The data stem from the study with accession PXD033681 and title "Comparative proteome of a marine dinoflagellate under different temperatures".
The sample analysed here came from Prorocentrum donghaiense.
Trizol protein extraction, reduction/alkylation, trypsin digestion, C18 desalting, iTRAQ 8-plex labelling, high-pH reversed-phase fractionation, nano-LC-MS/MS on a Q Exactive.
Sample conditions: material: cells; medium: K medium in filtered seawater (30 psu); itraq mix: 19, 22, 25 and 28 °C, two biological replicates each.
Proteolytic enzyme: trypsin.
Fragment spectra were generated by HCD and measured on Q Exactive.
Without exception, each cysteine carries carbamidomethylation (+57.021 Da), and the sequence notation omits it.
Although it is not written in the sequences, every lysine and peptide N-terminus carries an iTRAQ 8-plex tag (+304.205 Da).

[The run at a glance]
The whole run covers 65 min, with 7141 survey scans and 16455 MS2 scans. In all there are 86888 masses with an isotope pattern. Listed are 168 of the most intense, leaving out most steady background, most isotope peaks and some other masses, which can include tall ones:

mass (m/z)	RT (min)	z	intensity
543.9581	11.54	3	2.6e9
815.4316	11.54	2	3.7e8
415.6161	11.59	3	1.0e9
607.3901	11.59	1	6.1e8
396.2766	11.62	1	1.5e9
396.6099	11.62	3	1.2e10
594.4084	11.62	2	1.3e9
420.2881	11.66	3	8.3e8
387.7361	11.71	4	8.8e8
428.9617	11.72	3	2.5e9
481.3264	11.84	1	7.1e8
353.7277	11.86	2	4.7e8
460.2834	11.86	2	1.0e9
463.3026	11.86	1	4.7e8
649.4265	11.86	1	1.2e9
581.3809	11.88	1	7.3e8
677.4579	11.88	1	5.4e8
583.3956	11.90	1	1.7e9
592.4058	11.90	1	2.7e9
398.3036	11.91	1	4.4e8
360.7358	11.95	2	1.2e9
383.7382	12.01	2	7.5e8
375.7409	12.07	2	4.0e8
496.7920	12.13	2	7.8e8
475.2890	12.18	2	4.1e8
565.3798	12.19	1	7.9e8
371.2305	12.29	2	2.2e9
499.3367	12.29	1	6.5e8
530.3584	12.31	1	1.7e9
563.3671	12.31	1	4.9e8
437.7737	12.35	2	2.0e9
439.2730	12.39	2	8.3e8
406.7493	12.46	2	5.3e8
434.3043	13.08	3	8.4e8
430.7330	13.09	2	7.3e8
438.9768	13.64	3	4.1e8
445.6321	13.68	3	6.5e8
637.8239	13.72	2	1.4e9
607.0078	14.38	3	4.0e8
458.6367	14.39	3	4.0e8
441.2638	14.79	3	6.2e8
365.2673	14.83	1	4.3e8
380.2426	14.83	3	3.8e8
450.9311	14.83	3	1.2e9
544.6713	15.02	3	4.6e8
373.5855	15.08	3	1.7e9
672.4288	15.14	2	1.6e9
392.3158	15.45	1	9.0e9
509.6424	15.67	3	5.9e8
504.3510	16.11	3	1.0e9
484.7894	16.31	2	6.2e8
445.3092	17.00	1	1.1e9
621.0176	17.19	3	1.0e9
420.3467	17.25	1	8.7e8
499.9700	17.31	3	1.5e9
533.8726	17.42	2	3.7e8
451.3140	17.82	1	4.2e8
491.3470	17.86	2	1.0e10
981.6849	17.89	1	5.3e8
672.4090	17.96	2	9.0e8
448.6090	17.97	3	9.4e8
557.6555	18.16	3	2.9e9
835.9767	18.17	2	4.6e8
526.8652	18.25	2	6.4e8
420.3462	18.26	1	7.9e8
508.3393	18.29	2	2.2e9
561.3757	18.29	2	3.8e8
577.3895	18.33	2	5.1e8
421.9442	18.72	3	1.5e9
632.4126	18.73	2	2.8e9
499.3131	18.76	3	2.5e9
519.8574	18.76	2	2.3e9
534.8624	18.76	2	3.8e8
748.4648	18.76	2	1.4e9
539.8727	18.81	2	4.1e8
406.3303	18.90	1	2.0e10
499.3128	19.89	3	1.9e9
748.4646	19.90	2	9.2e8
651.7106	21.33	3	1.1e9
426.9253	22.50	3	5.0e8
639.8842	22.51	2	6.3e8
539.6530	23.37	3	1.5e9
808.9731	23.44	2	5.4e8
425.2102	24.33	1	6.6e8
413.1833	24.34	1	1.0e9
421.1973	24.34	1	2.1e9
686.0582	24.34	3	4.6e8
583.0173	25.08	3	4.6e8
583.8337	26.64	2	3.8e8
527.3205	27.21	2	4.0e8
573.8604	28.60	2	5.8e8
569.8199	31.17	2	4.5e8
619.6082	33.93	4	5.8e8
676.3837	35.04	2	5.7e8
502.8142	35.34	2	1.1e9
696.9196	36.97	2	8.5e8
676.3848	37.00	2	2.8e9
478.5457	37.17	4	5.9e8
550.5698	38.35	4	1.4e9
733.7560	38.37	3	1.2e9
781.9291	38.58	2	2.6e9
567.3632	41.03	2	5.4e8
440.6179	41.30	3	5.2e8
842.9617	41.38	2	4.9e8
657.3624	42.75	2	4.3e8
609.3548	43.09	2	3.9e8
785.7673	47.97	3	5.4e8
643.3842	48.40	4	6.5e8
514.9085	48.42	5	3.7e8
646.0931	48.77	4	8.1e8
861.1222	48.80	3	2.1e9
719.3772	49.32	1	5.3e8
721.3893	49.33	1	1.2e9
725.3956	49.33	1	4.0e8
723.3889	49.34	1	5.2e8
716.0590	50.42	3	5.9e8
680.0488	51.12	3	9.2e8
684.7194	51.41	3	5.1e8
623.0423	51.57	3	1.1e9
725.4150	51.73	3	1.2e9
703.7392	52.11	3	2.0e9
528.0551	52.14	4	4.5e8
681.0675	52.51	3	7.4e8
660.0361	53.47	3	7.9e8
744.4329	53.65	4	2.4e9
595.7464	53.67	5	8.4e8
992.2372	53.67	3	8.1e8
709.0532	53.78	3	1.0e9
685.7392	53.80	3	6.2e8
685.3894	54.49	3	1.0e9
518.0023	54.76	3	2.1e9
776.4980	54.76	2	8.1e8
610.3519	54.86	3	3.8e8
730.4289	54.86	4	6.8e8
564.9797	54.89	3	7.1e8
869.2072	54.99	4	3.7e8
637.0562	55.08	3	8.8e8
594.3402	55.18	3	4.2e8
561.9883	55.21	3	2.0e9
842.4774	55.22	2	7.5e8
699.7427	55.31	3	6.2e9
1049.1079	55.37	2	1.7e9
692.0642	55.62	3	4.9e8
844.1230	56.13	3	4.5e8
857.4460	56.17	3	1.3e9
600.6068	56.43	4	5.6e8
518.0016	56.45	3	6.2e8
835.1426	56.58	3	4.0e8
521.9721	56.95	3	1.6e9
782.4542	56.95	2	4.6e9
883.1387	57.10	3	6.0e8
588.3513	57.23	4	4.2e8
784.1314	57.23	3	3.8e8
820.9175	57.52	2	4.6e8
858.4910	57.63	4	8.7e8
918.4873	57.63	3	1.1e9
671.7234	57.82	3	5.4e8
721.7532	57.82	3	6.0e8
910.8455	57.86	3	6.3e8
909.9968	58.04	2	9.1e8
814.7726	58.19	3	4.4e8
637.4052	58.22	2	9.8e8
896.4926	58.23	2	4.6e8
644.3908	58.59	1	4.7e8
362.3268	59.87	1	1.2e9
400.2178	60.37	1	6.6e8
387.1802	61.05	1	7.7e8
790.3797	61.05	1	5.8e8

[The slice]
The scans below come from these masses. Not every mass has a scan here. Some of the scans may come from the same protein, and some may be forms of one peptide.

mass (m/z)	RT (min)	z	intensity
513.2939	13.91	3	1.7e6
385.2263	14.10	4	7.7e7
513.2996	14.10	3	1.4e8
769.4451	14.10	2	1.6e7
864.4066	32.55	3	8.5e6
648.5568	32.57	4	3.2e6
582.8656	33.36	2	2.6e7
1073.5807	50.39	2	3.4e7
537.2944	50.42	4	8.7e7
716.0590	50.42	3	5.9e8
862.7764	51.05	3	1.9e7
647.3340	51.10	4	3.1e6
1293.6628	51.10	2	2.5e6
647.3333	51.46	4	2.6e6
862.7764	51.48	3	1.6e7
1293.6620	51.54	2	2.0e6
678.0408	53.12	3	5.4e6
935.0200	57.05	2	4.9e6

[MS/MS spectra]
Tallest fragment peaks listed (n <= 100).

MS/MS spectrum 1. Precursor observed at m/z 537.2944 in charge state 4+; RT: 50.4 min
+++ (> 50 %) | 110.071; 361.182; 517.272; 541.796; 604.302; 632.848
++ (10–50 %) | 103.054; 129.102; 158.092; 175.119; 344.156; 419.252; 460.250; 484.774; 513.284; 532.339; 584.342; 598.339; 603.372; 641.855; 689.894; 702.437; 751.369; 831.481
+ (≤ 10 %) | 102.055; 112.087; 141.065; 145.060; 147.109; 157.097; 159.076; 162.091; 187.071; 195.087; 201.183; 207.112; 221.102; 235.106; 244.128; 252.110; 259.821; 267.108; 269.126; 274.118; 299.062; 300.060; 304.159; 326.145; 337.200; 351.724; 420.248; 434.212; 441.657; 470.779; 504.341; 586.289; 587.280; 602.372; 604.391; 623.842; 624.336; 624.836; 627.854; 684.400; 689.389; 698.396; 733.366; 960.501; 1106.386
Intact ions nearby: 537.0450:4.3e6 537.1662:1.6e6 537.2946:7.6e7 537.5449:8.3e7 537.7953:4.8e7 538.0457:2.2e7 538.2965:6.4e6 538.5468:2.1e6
Peptide: NLAVEHGGLSLFSGVGER 99%
Explained peaks: b10-H2O++ (632.848); y6 (604.302); b8++ (541.796); imm H (110.071); y3 (361.182); y5 (517.272); y1 (175.119); b5 (831.481); b1 (419.252); b7++ (513.284); b3 (603.372); b9++ (598.339); y7 (751.369); b10++ (641.855); b6++ (484.774); b4 (702.437); b2 (532.339); y4 (460.250); y3-NH3 (344.156); y1-NH3 (158.092); internal GV-CO (129.102); internal GE (187.071); internal FS-CO (207.112); internal HG (195.087); y6-H2O (586.289); y7-H2O (733.366); b11-H2O++ (689.389); imm E (102.055); internal SG (145.060); internal GV (157.097); internal EH (267.108); internal HGG (252.110); imm R-NH3 (112.087); internal GE-CO (159.076); internal SGV (244.128); y2 (304.159); y6-NH3 (587.280); internal FS (235.106); b11++ (698.396); a2 (504.341)

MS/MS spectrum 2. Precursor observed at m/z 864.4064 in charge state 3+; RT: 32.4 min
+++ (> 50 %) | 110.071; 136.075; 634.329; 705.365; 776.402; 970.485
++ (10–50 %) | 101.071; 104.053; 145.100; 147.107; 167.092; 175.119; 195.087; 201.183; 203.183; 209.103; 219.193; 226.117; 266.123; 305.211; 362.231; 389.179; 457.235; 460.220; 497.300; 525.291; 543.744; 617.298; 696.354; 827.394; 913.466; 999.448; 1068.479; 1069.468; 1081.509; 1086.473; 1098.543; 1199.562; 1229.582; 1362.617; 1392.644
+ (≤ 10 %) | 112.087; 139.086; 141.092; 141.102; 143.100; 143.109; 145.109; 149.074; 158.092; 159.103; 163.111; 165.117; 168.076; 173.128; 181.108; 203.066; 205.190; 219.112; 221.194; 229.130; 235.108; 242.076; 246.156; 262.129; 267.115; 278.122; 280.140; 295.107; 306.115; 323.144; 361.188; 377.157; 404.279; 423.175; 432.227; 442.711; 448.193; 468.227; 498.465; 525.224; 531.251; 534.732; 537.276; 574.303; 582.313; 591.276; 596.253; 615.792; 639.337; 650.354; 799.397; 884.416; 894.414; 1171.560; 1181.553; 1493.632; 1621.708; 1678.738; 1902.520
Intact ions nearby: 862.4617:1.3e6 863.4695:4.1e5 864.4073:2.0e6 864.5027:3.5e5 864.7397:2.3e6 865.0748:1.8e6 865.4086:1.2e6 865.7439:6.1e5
Peptide: GYGGGMGDSIYMQGHAAPGAYAR 99%
Explained peaks: y6 (634.329); imm Y (136.075); imm H (110.071); y8 (776.402); y7 (705.365); y10 (970.485); y1 (175.119); b9 (1086.473); b8 (999.448); b1 (362.231); b5 (696.354); y11 (1098.543); y12 (1229.582); imm M (104.053); b9-H2O (1068.479); b10 (1199.562); b2 (525.291); y9 (913.466); y13 (1392.644); internal GH-CO (167.092); b11 (1362.617); y9++ (457.235); b6 (827.394); internal HA (209.103); y6-NH3 (617.298); internal GH (195.087); internal APG (226.117); internal GHA (266.123); cleaved tag (305.211); imm Q (101.071); a2 (497.300); y11-NH3 (1081.509); internal PGAYA (460.220); internal PGAY (389.179); b4 (639.337); y5 (537.276); imm R-NH3 (112.087); b10-H2O (1181.553); b3 (582.313); internal HA-CO (181.108); a10 (1171.560); y2 (246.156); y1-NH3 (158.092); b14 (1678.738); internal QGH (323.144); internal DS (203.066); b7 (884.416); y2-NH3 (229.130); b13 (1621.708); internal HAA (280.140); internal AY (235.108)

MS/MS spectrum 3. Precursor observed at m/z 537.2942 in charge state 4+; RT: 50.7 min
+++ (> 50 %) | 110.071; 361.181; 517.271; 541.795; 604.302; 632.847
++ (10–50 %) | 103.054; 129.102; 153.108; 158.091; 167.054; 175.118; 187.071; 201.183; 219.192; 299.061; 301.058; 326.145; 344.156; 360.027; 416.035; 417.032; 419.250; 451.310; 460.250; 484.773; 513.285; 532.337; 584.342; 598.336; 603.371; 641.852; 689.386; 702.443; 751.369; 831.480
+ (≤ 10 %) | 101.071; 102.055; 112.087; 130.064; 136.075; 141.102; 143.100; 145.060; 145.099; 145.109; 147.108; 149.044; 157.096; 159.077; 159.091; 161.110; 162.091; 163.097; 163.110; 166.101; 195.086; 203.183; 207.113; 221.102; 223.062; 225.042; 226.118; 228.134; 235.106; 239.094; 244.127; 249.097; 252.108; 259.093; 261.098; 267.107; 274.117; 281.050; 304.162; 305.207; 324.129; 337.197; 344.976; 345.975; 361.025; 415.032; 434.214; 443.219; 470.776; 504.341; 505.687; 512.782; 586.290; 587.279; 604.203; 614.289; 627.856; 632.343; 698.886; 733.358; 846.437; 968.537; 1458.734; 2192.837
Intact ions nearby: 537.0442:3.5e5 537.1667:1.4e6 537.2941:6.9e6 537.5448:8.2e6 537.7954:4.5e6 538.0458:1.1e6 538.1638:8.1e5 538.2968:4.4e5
The same precursor as scan 1 and at about the same time. Shared peaks include that scan's b10++, y1, y2, y3, y4, y5, y6 and y7.
Peptide: NLAVEHGGLSLFSGVGER 99%
Explained peaks: b10-H2O++ (632.847); y6 (604.302); b8++ (541.795); imm H (110.071); y5 (517.271); y3 (361.181); y1 (175.118); b5 (831.480); b7++ (513.285); b1 (419.250); b6++ (484.773); b3 (603.371); b10++ (641.852); b4 (702.443); b9++ (598.336); y4 (460.250); y3-NH3 (344.156); internal GV-CO (129.102); y1-NH3 (158.091); b2 (532.337); y7 (751.369); b11-H2O++ (689.386); internal GE (187.071); internal HGG (252.108); internal HG (195.086); y7-H2O (733.358); imm E (102.055); internal EH (267.107); internal GE-CO (159.077); internal SG (145.060); internal GV (157.096); y8-H2O (846.437); y6-H2O (586.290); y6-NH3 (587.279); internal EHG (324.129); internal FS-CO (207.113); a2 (504.341); imm R-NH3 (112.087); internal SGV-H2O (226.118); b6 (968.537); internal EH-H2O (249.097); y4-NH3 (443.219); internal SGV (244.127); internal FS (235.106); y2 (304.162); internal GGL (228.134)

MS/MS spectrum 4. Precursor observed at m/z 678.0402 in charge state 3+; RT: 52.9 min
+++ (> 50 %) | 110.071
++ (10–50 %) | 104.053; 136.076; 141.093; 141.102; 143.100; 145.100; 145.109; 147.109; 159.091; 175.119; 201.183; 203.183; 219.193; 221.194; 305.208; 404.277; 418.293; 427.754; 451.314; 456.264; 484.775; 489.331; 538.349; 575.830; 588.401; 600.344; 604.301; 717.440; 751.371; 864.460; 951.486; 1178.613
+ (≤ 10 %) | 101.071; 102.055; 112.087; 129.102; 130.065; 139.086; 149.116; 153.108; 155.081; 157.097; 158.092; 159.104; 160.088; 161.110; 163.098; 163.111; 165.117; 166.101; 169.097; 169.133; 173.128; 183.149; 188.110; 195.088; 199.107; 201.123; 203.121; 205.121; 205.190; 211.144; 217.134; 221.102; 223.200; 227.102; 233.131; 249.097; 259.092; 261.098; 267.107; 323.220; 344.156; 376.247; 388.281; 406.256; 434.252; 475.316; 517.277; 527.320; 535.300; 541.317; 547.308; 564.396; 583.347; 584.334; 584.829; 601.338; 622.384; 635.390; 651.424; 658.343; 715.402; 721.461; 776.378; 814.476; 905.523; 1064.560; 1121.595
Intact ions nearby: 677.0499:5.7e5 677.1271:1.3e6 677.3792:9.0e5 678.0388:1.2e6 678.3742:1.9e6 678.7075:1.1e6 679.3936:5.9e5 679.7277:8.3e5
Relative to scan 3, the neutral mass is about 114.05 Da lighter. Recurring here: scan 3's y1, y5, y6 and y7. Moved by the same mass, divided by the ion's charge: scan 3's b2 to 418.293 (b1 here), b3 to 489.331 (b2 here), b4 to 588.401 (b3 here), b5 to 717.440 (b4 here), b6++ to 427.754 (b5++ here).
Peptide: LAVEHGGLSLFSGVGER 99%
Explained peaks: imm H (110.071); b4 (717.440); b2 (489.331); b1 (418.293); b7++ (484.775); y1 (175.119); y12 (1178.613); y9 (951.486); b3 (588.401); b6++ (456.264); y7 (751.371); b5++ (427.754); y8 (864.460); b9-H2O++ (575.830); y6 (604.301); imm E (102.055); y11 (1121.595); b9++ (584.829); y10 (1064.560); y13++ (658.343); b8++ (541.317); y5 (517.277); y1-NH3 (158.092); imm R-NH3 (112.087); y3-NH3 (344.156)

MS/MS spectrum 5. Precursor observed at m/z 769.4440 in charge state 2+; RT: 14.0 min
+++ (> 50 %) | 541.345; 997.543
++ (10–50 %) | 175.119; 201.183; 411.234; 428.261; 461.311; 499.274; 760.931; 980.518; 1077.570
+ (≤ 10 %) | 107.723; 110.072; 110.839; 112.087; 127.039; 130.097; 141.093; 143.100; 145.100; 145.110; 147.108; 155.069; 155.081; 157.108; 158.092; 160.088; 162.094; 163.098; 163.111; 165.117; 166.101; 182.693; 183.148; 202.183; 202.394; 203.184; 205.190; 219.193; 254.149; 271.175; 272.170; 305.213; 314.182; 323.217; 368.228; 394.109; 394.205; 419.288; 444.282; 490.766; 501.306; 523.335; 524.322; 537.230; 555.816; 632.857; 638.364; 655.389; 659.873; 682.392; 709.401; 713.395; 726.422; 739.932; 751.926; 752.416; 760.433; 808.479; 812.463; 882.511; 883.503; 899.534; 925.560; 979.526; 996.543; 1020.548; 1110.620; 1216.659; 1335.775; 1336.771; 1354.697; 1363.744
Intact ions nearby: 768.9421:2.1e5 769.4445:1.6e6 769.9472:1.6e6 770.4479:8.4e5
Peptide: RGHAVGDIPGVR 99%
Explained peaks: y5 (541.345); b7 (997.543); y1 (175.119); precursor-NH3++ (760.931); b7++ (499.274); y4-NH3 (411.234); y4 (428.261); y11 (1077.570); b7-NH3 (980.518); b1 (461.311); internal PG (155.081); b3-NH3 (638.364); internal PGV (254.149); precursor-H2O++ (760.433); a11 iso1 (1336.771); b8 (1110.620); a11 (1335.775); y9 (883.503); imm H (110.072); y1-NH3 (158.092); b4-NH3 (709.401); b8++ (555.816); y8 (812.463); y3-NH3 (314.182); y7 (713.395); imm R-NH3 (112.087); b7-H2O (979.526); b10++ (632.857); y10 (1020.548); b4 (726.422); b3 (655.389); b5-NH3 (808.479); b11 (1363.744); y1-H2O (157.108); b7-NH3++ (490.766); y5-NH3 (524.322); b6 (882.511); b11++ (682.392); cleaved tag (305.213); b2-NH3 (501.306)

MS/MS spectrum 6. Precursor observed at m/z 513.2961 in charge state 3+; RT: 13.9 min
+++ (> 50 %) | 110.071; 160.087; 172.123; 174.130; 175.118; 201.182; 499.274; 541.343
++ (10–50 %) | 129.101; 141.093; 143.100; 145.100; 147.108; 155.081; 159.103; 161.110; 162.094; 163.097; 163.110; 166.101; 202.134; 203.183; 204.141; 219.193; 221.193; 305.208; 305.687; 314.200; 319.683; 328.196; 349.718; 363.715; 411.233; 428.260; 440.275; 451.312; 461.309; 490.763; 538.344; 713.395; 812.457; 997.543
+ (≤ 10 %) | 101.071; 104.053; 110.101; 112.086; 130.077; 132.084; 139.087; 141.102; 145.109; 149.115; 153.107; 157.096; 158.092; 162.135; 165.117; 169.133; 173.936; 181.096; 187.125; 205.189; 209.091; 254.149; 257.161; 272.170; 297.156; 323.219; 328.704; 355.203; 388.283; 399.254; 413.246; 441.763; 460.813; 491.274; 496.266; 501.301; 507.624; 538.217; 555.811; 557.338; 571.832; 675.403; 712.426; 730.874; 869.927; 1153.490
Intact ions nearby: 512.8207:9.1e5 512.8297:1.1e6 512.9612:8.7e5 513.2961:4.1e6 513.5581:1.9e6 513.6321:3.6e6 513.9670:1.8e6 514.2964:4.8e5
Same neutral mass as scan 5, at another charge and at about the same time. Recurring here: scan 5's b7, b7++, b8++, y1, y4, y5, y7 and y8.
Peptide: RGHAVGDIPGVR 90%
Explained peaks: imm H (110.071); b7++ (499.274); y5 (541.343); y1 (175.118); b3-NH3++ (319.683); y4 (428.260); cleaved tag (305.208); b4++ (363.715); y4-NH3 (411.233); b3++ (328.196); y8 (812.457); y7 (713.395); b1 (461.309); b7-NH3++ (490.763); b7 (997.543); imm R-NH3 (112.086); b2-NH3 (501.301); b4-NH3++ (355.203); b5++ (413.246); precursor-NH3+++ (507.624); y1-NH3 (158.092); b8++ (555.811); b6++ (441.763); internal PGV (254.149); y2-NH3 (257.161)

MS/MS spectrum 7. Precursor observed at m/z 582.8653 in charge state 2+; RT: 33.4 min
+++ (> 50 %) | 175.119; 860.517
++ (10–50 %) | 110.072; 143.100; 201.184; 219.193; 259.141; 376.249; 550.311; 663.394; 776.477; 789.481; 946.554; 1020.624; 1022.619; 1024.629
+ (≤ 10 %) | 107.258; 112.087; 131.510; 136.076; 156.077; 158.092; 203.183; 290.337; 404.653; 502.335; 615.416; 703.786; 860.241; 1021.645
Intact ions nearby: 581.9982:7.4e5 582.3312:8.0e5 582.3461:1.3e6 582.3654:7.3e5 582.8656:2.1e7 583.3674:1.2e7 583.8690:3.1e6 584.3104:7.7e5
Peptide: ASSLLLTR 80%
Explained peaks: y1 (175.119); y7 (789.481); b1 (376.249); b4 (663.394); y2-NH3 (259.141); b3 (550.311); b5 (776.477); imm R-NH3 (112.087); y1-NH3 (158.092); y4 (502.335); y5 (615.416)

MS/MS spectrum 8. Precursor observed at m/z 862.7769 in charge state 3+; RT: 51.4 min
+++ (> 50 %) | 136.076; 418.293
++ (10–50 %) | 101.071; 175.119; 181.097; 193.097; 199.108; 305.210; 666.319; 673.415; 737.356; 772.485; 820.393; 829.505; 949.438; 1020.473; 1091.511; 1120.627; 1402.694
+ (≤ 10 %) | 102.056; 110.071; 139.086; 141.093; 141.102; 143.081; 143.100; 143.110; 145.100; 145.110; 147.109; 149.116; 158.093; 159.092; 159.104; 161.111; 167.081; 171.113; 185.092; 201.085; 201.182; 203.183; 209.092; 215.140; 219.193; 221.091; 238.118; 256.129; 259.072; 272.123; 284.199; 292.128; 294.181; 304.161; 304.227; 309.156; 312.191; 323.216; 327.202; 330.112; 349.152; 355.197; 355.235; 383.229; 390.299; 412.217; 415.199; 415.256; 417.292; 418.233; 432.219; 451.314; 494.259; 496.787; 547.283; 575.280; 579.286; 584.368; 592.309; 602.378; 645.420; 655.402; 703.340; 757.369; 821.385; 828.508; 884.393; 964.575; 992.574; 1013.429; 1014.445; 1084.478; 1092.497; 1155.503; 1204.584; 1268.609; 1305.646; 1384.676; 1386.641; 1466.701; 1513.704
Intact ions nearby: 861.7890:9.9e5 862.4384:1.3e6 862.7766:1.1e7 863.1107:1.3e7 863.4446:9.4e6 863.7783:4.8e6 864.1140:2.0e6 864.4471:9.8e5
Peptide: IPSAVGYQPTLASEMASFQER 99%
Explained peaks: b1 (418.293); imm Y (136.076); b6 (829.505); internal PT-H2O (181.097); b4 (673.415); internal GY-CO (193.097); b8 (1120.627); y1 (175.119); b5 (772.485); y5 (666.319); cleaved tag (305.210); y6 (737.356); imm Q (101.071); internal PT (199.108); a1 (390.299); b7 (992.574); internal AV (171.113); internal PTL-H2O (294.181); internal GY (221.091); internal YQ (292.128); y3 (432.219); y4 (579.286); y9 (1084.478); y13 (1466.701); internal PTLA (383.229); internal PSAV (355.197); internal PTL (312.191); internal PSA-H2O (238.118); b3 (602.378); internal PSA (256.129); y10 (1155.503); b3-H2O (584.368); internal PSAVG (412.217); internal PS-H2O (167.081); y2 (304.161); internal PSAVGY (575.280); b4-H2O (655.402); y1-NH3 (158.093); internal GYQ (349.152); y3-NH3 (415.199); a7 (964.575); a4 (645.420); internal TL (215.140); y11 (1268.609); imm E (102.056); internal PS (185.092)

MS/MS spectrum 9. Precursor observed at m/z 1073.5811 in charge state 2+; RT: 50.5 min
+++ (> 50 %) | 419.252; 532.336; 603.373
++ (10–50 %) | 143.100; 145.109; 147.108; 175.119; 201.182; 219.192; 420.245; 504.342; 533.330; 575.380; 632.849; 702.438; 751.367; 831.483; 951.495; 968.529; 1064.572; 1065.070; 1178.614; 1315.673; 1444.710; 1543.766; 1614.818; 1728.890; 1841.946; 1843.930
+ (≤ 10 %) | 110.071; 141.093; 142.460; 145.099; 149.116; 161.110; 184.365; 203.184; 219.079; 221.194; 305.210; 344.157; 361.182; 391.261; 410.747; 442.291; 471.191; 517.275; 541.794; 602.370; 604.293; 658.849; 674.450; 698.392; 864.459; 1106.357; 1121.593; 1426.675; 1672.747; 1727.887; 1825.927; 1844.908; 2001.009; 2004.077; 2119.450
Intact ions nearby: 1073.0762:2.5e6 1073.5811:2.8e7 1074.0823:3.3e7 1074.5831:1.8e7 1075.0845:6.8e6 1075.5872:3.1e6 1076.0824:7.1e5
The same neutral mass as scan 3, at another charge and at about the same time. Shared peaks include scan 3's b4, b5, b6, y1, y3, y5, y6 and y7.
Peptide: NLAVEHGGLSLFSGVGER 99%
Explained peaks: b1 (419.252); b3 (603.373); b2 (532.336); y13 (1315.673); y14 (1444.710); y12 (1178.614); b5 (831.483); b4 (702.438); y1 (175.119); a2 (504.342); y16 (1614.818); y15 (1543.766); precursor-NH3++ (1065.070); a3 (575.380); y17 iso1 (1728.890); y7 (751.367); b10-H2O++ (632.849); b6 (968.529); y10 (1064.572); y9 (951.495); y14-H2O (1426.675); y5 (517.275); y17 (1727.887); y8 (864.459); y3 (361.182); imm H (110.071); a1 (391.261); y11 (1121.593); y6 (604.293); y3-NH3 (344.157); cleaved tag (305.210); a4 (674.450); b11++ (698.392)

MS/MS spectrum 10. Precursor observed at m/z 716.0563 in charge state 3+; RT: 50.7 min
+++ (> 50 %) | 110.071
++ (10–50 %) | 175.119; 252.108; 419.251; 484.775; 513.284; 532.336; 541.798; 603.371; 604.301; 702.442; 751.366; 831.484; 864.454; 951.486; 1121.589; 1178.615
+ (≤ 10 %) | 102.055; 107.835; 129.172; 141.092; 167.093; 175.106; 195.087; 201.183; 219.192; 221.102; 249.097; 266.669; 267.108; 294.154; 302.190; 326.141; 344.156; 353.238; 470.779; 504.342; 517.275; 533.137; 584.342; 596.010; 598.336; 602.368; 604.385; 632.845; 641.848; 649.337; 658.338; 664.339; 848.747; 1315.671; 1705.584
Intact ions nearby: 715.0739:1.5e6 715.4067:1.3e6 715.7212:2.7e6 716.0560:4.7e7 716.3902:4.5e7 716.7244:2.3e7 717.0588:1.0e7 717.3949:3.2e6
The same neutral mass as scan 9, at another charge and at about the same time. The peaks in common include scan 9's y5, y6, y7, y8, y9, y11, y12 and y13.
Peptide: NLAVEHGGLSLFSGVGER 99%
Explained peaks: imm H (110.071); b3 (603.371); b5 (831.484); y12 (1178.615); b4 (702.442); b1 (419.251); b2 (532.336); b8++ (541.798); y9 (951.486); y7 (751.366); y1 (175.119); y11 (1121.589); b7++ (513.284); b6++ (484.775); y6 (604.301); y8 (864.454); internal HGG (252.108); internal HG (195.087); y13++ (658.338); b10-H2O++ (632.845); y13 (1315.671); a2 (504.342); b10++ (641.848); imm E (102.055); y3-NH3 (344.156); b9++ (598.336); internal EH (267.108); internal EH-H2O (249.097); y5 (517.275); y13-H2O++ (649.337); internal HG-CO (167.093)

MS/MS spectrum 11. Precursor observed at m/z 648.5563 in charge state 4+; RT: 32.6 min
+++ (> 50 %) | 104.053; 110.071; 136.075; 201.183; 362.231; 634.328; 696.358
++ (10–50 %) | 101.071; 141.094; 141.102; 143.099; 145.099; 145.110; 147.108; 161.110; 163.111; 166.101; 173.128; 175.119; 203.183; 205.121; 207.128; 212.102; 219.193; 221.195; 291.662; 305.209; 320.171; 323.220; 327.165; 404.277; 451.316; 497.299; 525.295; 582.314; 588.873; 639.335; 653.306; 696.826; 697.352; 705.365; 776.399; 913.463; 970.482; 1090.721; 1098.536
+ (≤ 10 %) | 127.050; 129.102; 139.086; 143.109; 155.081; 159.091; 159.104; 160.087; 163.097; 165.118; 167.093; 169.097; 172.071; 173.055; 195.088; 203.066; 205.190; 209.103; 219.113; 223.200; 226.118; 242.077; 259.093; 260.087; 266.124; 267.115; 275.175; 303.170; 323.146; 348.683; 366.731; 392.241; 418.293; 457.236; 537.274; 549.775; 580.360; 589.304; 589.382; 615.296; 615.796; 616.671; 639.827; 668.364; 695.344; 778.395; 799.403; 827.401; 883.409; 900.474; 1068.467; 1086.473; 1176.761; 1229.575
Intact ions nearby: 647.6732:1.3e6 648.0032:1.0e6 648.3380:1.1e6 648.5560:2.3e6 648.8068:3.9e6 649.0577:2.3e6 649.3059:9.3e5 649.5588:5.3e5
The same neutral mass as scan 2, at another charge and at about the same time. The peaks in common include scan 2's y6, y7, y8, y9, y9++, y10, y11 and y12.
Peptide: GYGGGMGDSIYMQGHAAPGAYAR 99%
Explained peaks: b5 (696.358); imm Y (136.075); imm M (104.053); y6 (634.328); imm H (110.071); b1 (362.231); y8 (776.399); y7 (705.365); y10 (970.482); y1 (175.119); b4 (639.335); cleaved tag (305.209); b2 (525.295); y13++ (696.826); b3 (582.314); a2 (497.299); y9 (913.463); internal AP-CO (141.102); y11 (1098.536); imm Q (101.071); internal GDS (260.087); a5 (668.364); internal GH (195.088); internal APG (226.118); b6 (827.401); a6 (799.403); y12 (1229.575); y9++ (457.236); y5 (537.274); y12++ iso1 (615.796); internal GH-CO (167.093); internal HA (209.103); internal GHA (266.124); internal GD (173.055); y12++ (615.296); b9-H2O (1068.467); internal PG (155.081); y11++ (549.775); internal AP (169.097); b9 (1086.473); internal DS (203.066); internal QGH (323.146); internal GDS-H2O (242.077); internal GGG (172.071)

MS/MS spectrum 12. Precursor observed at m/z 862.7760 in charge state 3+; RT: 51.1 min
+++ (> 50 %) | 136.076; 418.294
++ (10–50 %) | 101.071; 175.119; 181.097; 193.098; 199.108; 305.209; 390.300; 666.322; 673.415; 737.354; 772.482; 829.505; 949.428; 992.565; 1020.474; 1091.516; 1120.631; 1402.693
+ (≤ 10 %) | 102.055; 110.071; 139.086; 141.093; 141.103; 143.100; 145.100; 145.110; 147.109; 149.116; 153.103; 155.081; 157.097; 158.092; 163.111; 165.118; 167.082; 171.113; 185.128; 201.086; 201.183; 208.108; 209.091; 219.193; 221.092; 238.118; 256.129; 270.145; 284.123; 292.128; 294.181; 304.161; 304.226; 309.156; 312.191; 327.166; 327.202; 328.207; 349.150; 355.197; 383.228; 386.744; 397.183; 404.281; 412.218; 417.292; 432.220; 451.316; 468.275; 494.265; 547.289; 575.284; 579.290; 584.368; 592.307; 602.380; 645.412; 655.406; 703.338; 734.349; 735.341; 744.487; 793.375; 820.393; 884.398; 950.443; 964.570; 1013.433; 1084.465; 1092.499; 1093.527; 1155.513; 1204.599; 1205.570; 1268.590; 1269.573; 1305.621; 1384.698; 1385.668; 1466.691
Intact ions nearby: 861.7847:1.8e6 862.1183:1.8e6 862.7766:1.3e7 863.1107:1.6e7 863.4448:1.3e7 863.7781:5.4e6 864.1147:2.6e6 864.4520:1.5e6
The same precursor as scan 8 and at about the same time. Shared peaks include that scan's y3, y4, y5, y6, y9, y10, y11 and y13.
Peptide: IPSAVGYQPTLASEMASFQER 99%
Explained peaks: b1 (418.294); imm Y (136.076); b6 (829.505); internal PT-H2O (181.097); y1 (175.119); b4 (673.415); b8 (1120.631); internal GY-CO (193.098); b5 (772.482); imm Q (101.071); y5 (666.322); y6 (737.354); a1 (390.300); b7 (992.565); internal PT (199.108); internal AV (171.113); y4 (579.290); y10 (1155.513); internal GY (221.092); y9 (1084.465); internal PTL-H2O (294.181); internal PSA-H2O (238.118); internal PSA (256.129); y13 (1466.691); y2 (304.161); y3 (432.220); internal YQ (292.128); internal PSAVGY (575.284); internal PTL (312.191); internal PSAV (355.197); internal PSAVG (412.218); b3 (602.380); b4-H2O (655.406); internal PTLA (383.228); y11 (1268.590); internal QPT-H2O (309.156); y1-NH3 (158.092); a7 (964.570); internal GYQ (349.150); internal QPT (327.166); internal LA (185.128); b3-H2O (584.368); internal VG (157.097); imm E (102.055); a5 (744.487)

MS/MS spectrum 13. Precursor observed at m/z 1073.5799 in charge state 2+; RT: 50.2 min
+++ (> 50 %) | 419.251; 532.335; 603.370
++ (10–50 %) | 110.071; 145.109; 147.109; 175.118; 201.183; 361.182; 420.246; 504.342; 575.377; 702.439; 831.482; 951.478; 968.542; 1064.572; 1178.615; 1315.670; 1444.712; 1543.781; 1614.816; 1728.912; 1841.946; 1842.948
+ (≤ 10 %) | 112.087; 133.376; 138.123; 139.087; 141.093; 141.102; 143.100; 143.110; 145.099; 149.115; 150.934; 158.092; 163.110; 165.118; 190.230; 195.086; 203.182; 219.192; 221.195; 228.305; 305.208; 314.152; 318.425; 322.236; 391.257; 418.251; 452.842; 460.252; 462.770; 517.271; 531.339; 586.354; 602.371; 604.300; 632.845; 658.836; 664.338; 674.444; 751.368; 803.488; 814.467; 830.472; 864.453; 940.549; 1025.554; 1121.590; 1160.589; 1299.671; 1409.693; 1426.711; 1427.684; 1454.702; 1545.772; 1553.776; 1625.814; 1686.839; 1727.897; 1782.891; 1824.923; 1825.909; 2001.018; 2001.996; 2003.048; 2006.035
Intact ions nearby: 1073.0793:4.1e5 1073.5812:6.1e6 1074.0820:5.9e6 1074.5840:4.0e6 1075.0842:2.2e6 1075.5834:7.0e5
Same neutral mass as scan 10, in a different charge state and at about the same time. Recurring here: that scan's y5, y6, y7, y8, y9, y11, y12 and y13.
Peptide: NLAVEHGGLSLFSGVGER 99%
Explained peaks: b1 (419.251); b3 (603.370); b2 (532.335); y13 (1315.670); y12 (1178.615); b5 (831.482); b4 (702.439); y1 (175.118); a2 (504.342); y16 (1614.816); y14 (1444.712); y15 (1543.781); imm H (110.071); y9 (951.478); y10 (1064.572); y17 iso1 (1728.912); b6 (968.542); y3 (361.182); a3 (575.377); y17 (1727.897); y8 (864.453); cleaved tag (305.208); y11 (1121.590); a1 (391.257); y7 (751.368); y6 (604.300); a4 (674.444); y5 (517.271); y14-H2O (1426.711); y14-NH3 (1427.684); a5 (803.488); imm R-NH3 (112.087); a6 (940.549); internal HG (195.086); y1-NH3 (158.092); y4 (460.252); b7 (1025.554); b5-NH3 (814.467); b10-H2O++ (632.845); b3-NH3 (586.354); y12-H2O (1160.589)

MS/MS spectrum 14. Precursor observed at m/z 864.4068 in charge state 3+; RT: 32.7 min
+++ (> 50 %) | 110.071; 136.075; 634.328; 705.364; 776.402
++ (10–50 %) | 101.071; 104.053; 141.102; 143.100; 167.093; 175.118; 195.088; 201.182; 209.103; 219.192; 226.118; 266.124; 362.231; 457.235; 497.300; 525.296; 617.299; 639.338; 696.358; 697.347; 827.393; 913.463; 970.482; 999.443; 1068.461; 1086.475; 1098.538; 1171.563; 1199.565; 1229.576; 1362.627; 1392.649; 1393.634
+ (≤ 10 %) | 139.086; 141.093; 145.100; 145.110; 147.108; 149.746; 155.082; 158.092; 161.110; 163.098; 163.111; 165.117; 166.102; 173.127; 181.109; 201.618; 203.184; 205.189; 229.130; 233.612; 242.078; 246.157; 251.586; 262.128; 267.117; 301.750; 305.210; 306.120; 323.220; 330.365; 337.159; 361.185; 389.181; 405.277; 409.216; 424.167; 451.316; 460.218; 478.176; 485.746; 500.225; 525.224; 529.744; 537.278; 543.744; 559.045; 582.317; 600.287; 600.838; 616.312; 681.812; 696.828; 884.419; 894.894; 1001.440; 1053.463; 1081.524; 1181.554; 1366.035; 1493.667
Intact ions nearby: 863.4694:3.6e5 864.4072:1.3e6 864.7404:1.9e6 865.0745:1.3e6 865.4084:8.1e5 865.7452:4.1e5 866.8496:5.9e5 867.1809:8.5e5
The same precursor as scan 2 and at about the same time. The peaks in common include scan 2's y7, y8, y9, y9++, y10, y11, y12 and y13.
Peptide: GYGGGMGDSIYMQGHAAPGAYAR 99%
Explained peaks: y6 (634.328); imm H (110.071); imm Y (136.075); y8 (776.402); y7 (705.364); y10 (970.482); b9 (1086.475); y1 (175.118); y11 (1098.538); b8 (999.443); b5 (696.358); b10 (1199.565); imm M (104.053); b1 (362.231); y9 (913.463); y13 (1392.649); y12 (1229.576); b6 (827.393); b9-H2O (1068.461); a2 (497.300); y9++ (457.235); internal GH-CO (167.093); b11 (1362.627); internal HA (209.103); internal APG (226.118); b2 (525.296); internal GH (195.088); internal GHA (266.124); imm Q (101.071); a10 (1171.563); y6-NH3 (617.299); b4 (639.338); internal HA-CO (181.109); cleaved tag (305.210); b3 (582.317); b7 (884.419); y10++ (485.746); internal PGAYA (460.218); y13++ (696.828); y11-NH3 (1081.524); internal PGAY (389.181); y1-NH3 (158.092); internal PG (155.082); b12 (1493.667); b10-H2O (1181.554); y5 (537.278); y3 (409.216); y2 (246.157); internal GHAA (337.159); y2-NH3 (229.130)

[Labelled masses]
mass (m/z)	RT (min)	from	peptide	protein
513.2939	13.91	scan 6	RGHAVGDIPGVR	40S ribosomal protein S23 (A0ABN9RSA2)
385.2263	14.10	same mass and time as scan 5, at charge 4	RGHAVGDIPGVR	40S ribosomal protein S23 (A0ABN9RSA2)
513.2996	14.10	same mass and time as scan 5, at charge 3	RGHAVGDIPGVR	40S ribosomal protein S23 (A0ABN9RSA2)
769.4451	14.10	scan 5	RGHAVGDIPGVR	40S ribosomal protein S23 (A0ABN9RSA2)
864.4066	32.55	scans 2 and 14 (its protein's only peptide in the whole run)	GYGGGMGDSIYMQGHAAPGAYAR	EF-hand domain-containing protein (A0ABN9Q086) (rests on one peptide)
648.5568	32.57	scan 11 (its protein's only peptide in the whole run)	GYGGGMGDSIYMQGHAAPGAYAR	EF-hand domain-containing protein (A0ABN9Q086) (rests on one peptide)
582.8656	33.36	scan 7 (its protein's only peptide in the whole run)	ASSLLLTR (uncertain)	Uncharacterized protein (A0ABN9TPF9), if the peptide is right (rests on one peptide)
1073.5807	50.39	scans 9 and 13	NLAVEHGGLSLFSGVGER	atpB
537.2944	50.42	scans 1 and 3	NLAVEHGGLSLFSGVGER	atpB
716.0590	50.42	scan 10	NLAVEHGGLSLFSGVGER	atpB
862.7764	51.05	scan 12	IPSAVGYQPTLASEMASFQER	atpB
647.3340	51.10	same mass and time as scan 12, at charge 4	IPSAVGYQPTLASEMASFQER	atpB
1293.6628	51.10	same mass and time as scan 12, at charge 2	IPSAVGYQPTLASEMASFQER	atpB
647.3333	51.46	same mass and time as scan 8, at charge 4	IPSAVGYQPTLASEMASFQER	atpB
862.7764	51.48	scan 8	IPSAVGYQPTLASEMASFQER	atpB
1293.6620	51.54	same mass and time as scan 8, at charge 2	IPSAVGYQPTLASEMASFQER	atpB
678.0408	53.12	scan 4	LAVEHGGLSLFSGVGER	atpB
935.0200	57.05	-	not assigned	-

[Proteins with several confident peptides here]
- Scans 1, 3, 4, 8, 9, 10, 12 and 13: 3 peptides of H(+)-transporting two-sector ATPase (atpB, A8CCZ5, Prorocentrum micans). These scans cover residues 8-25 and 127-147 of its 267 residues.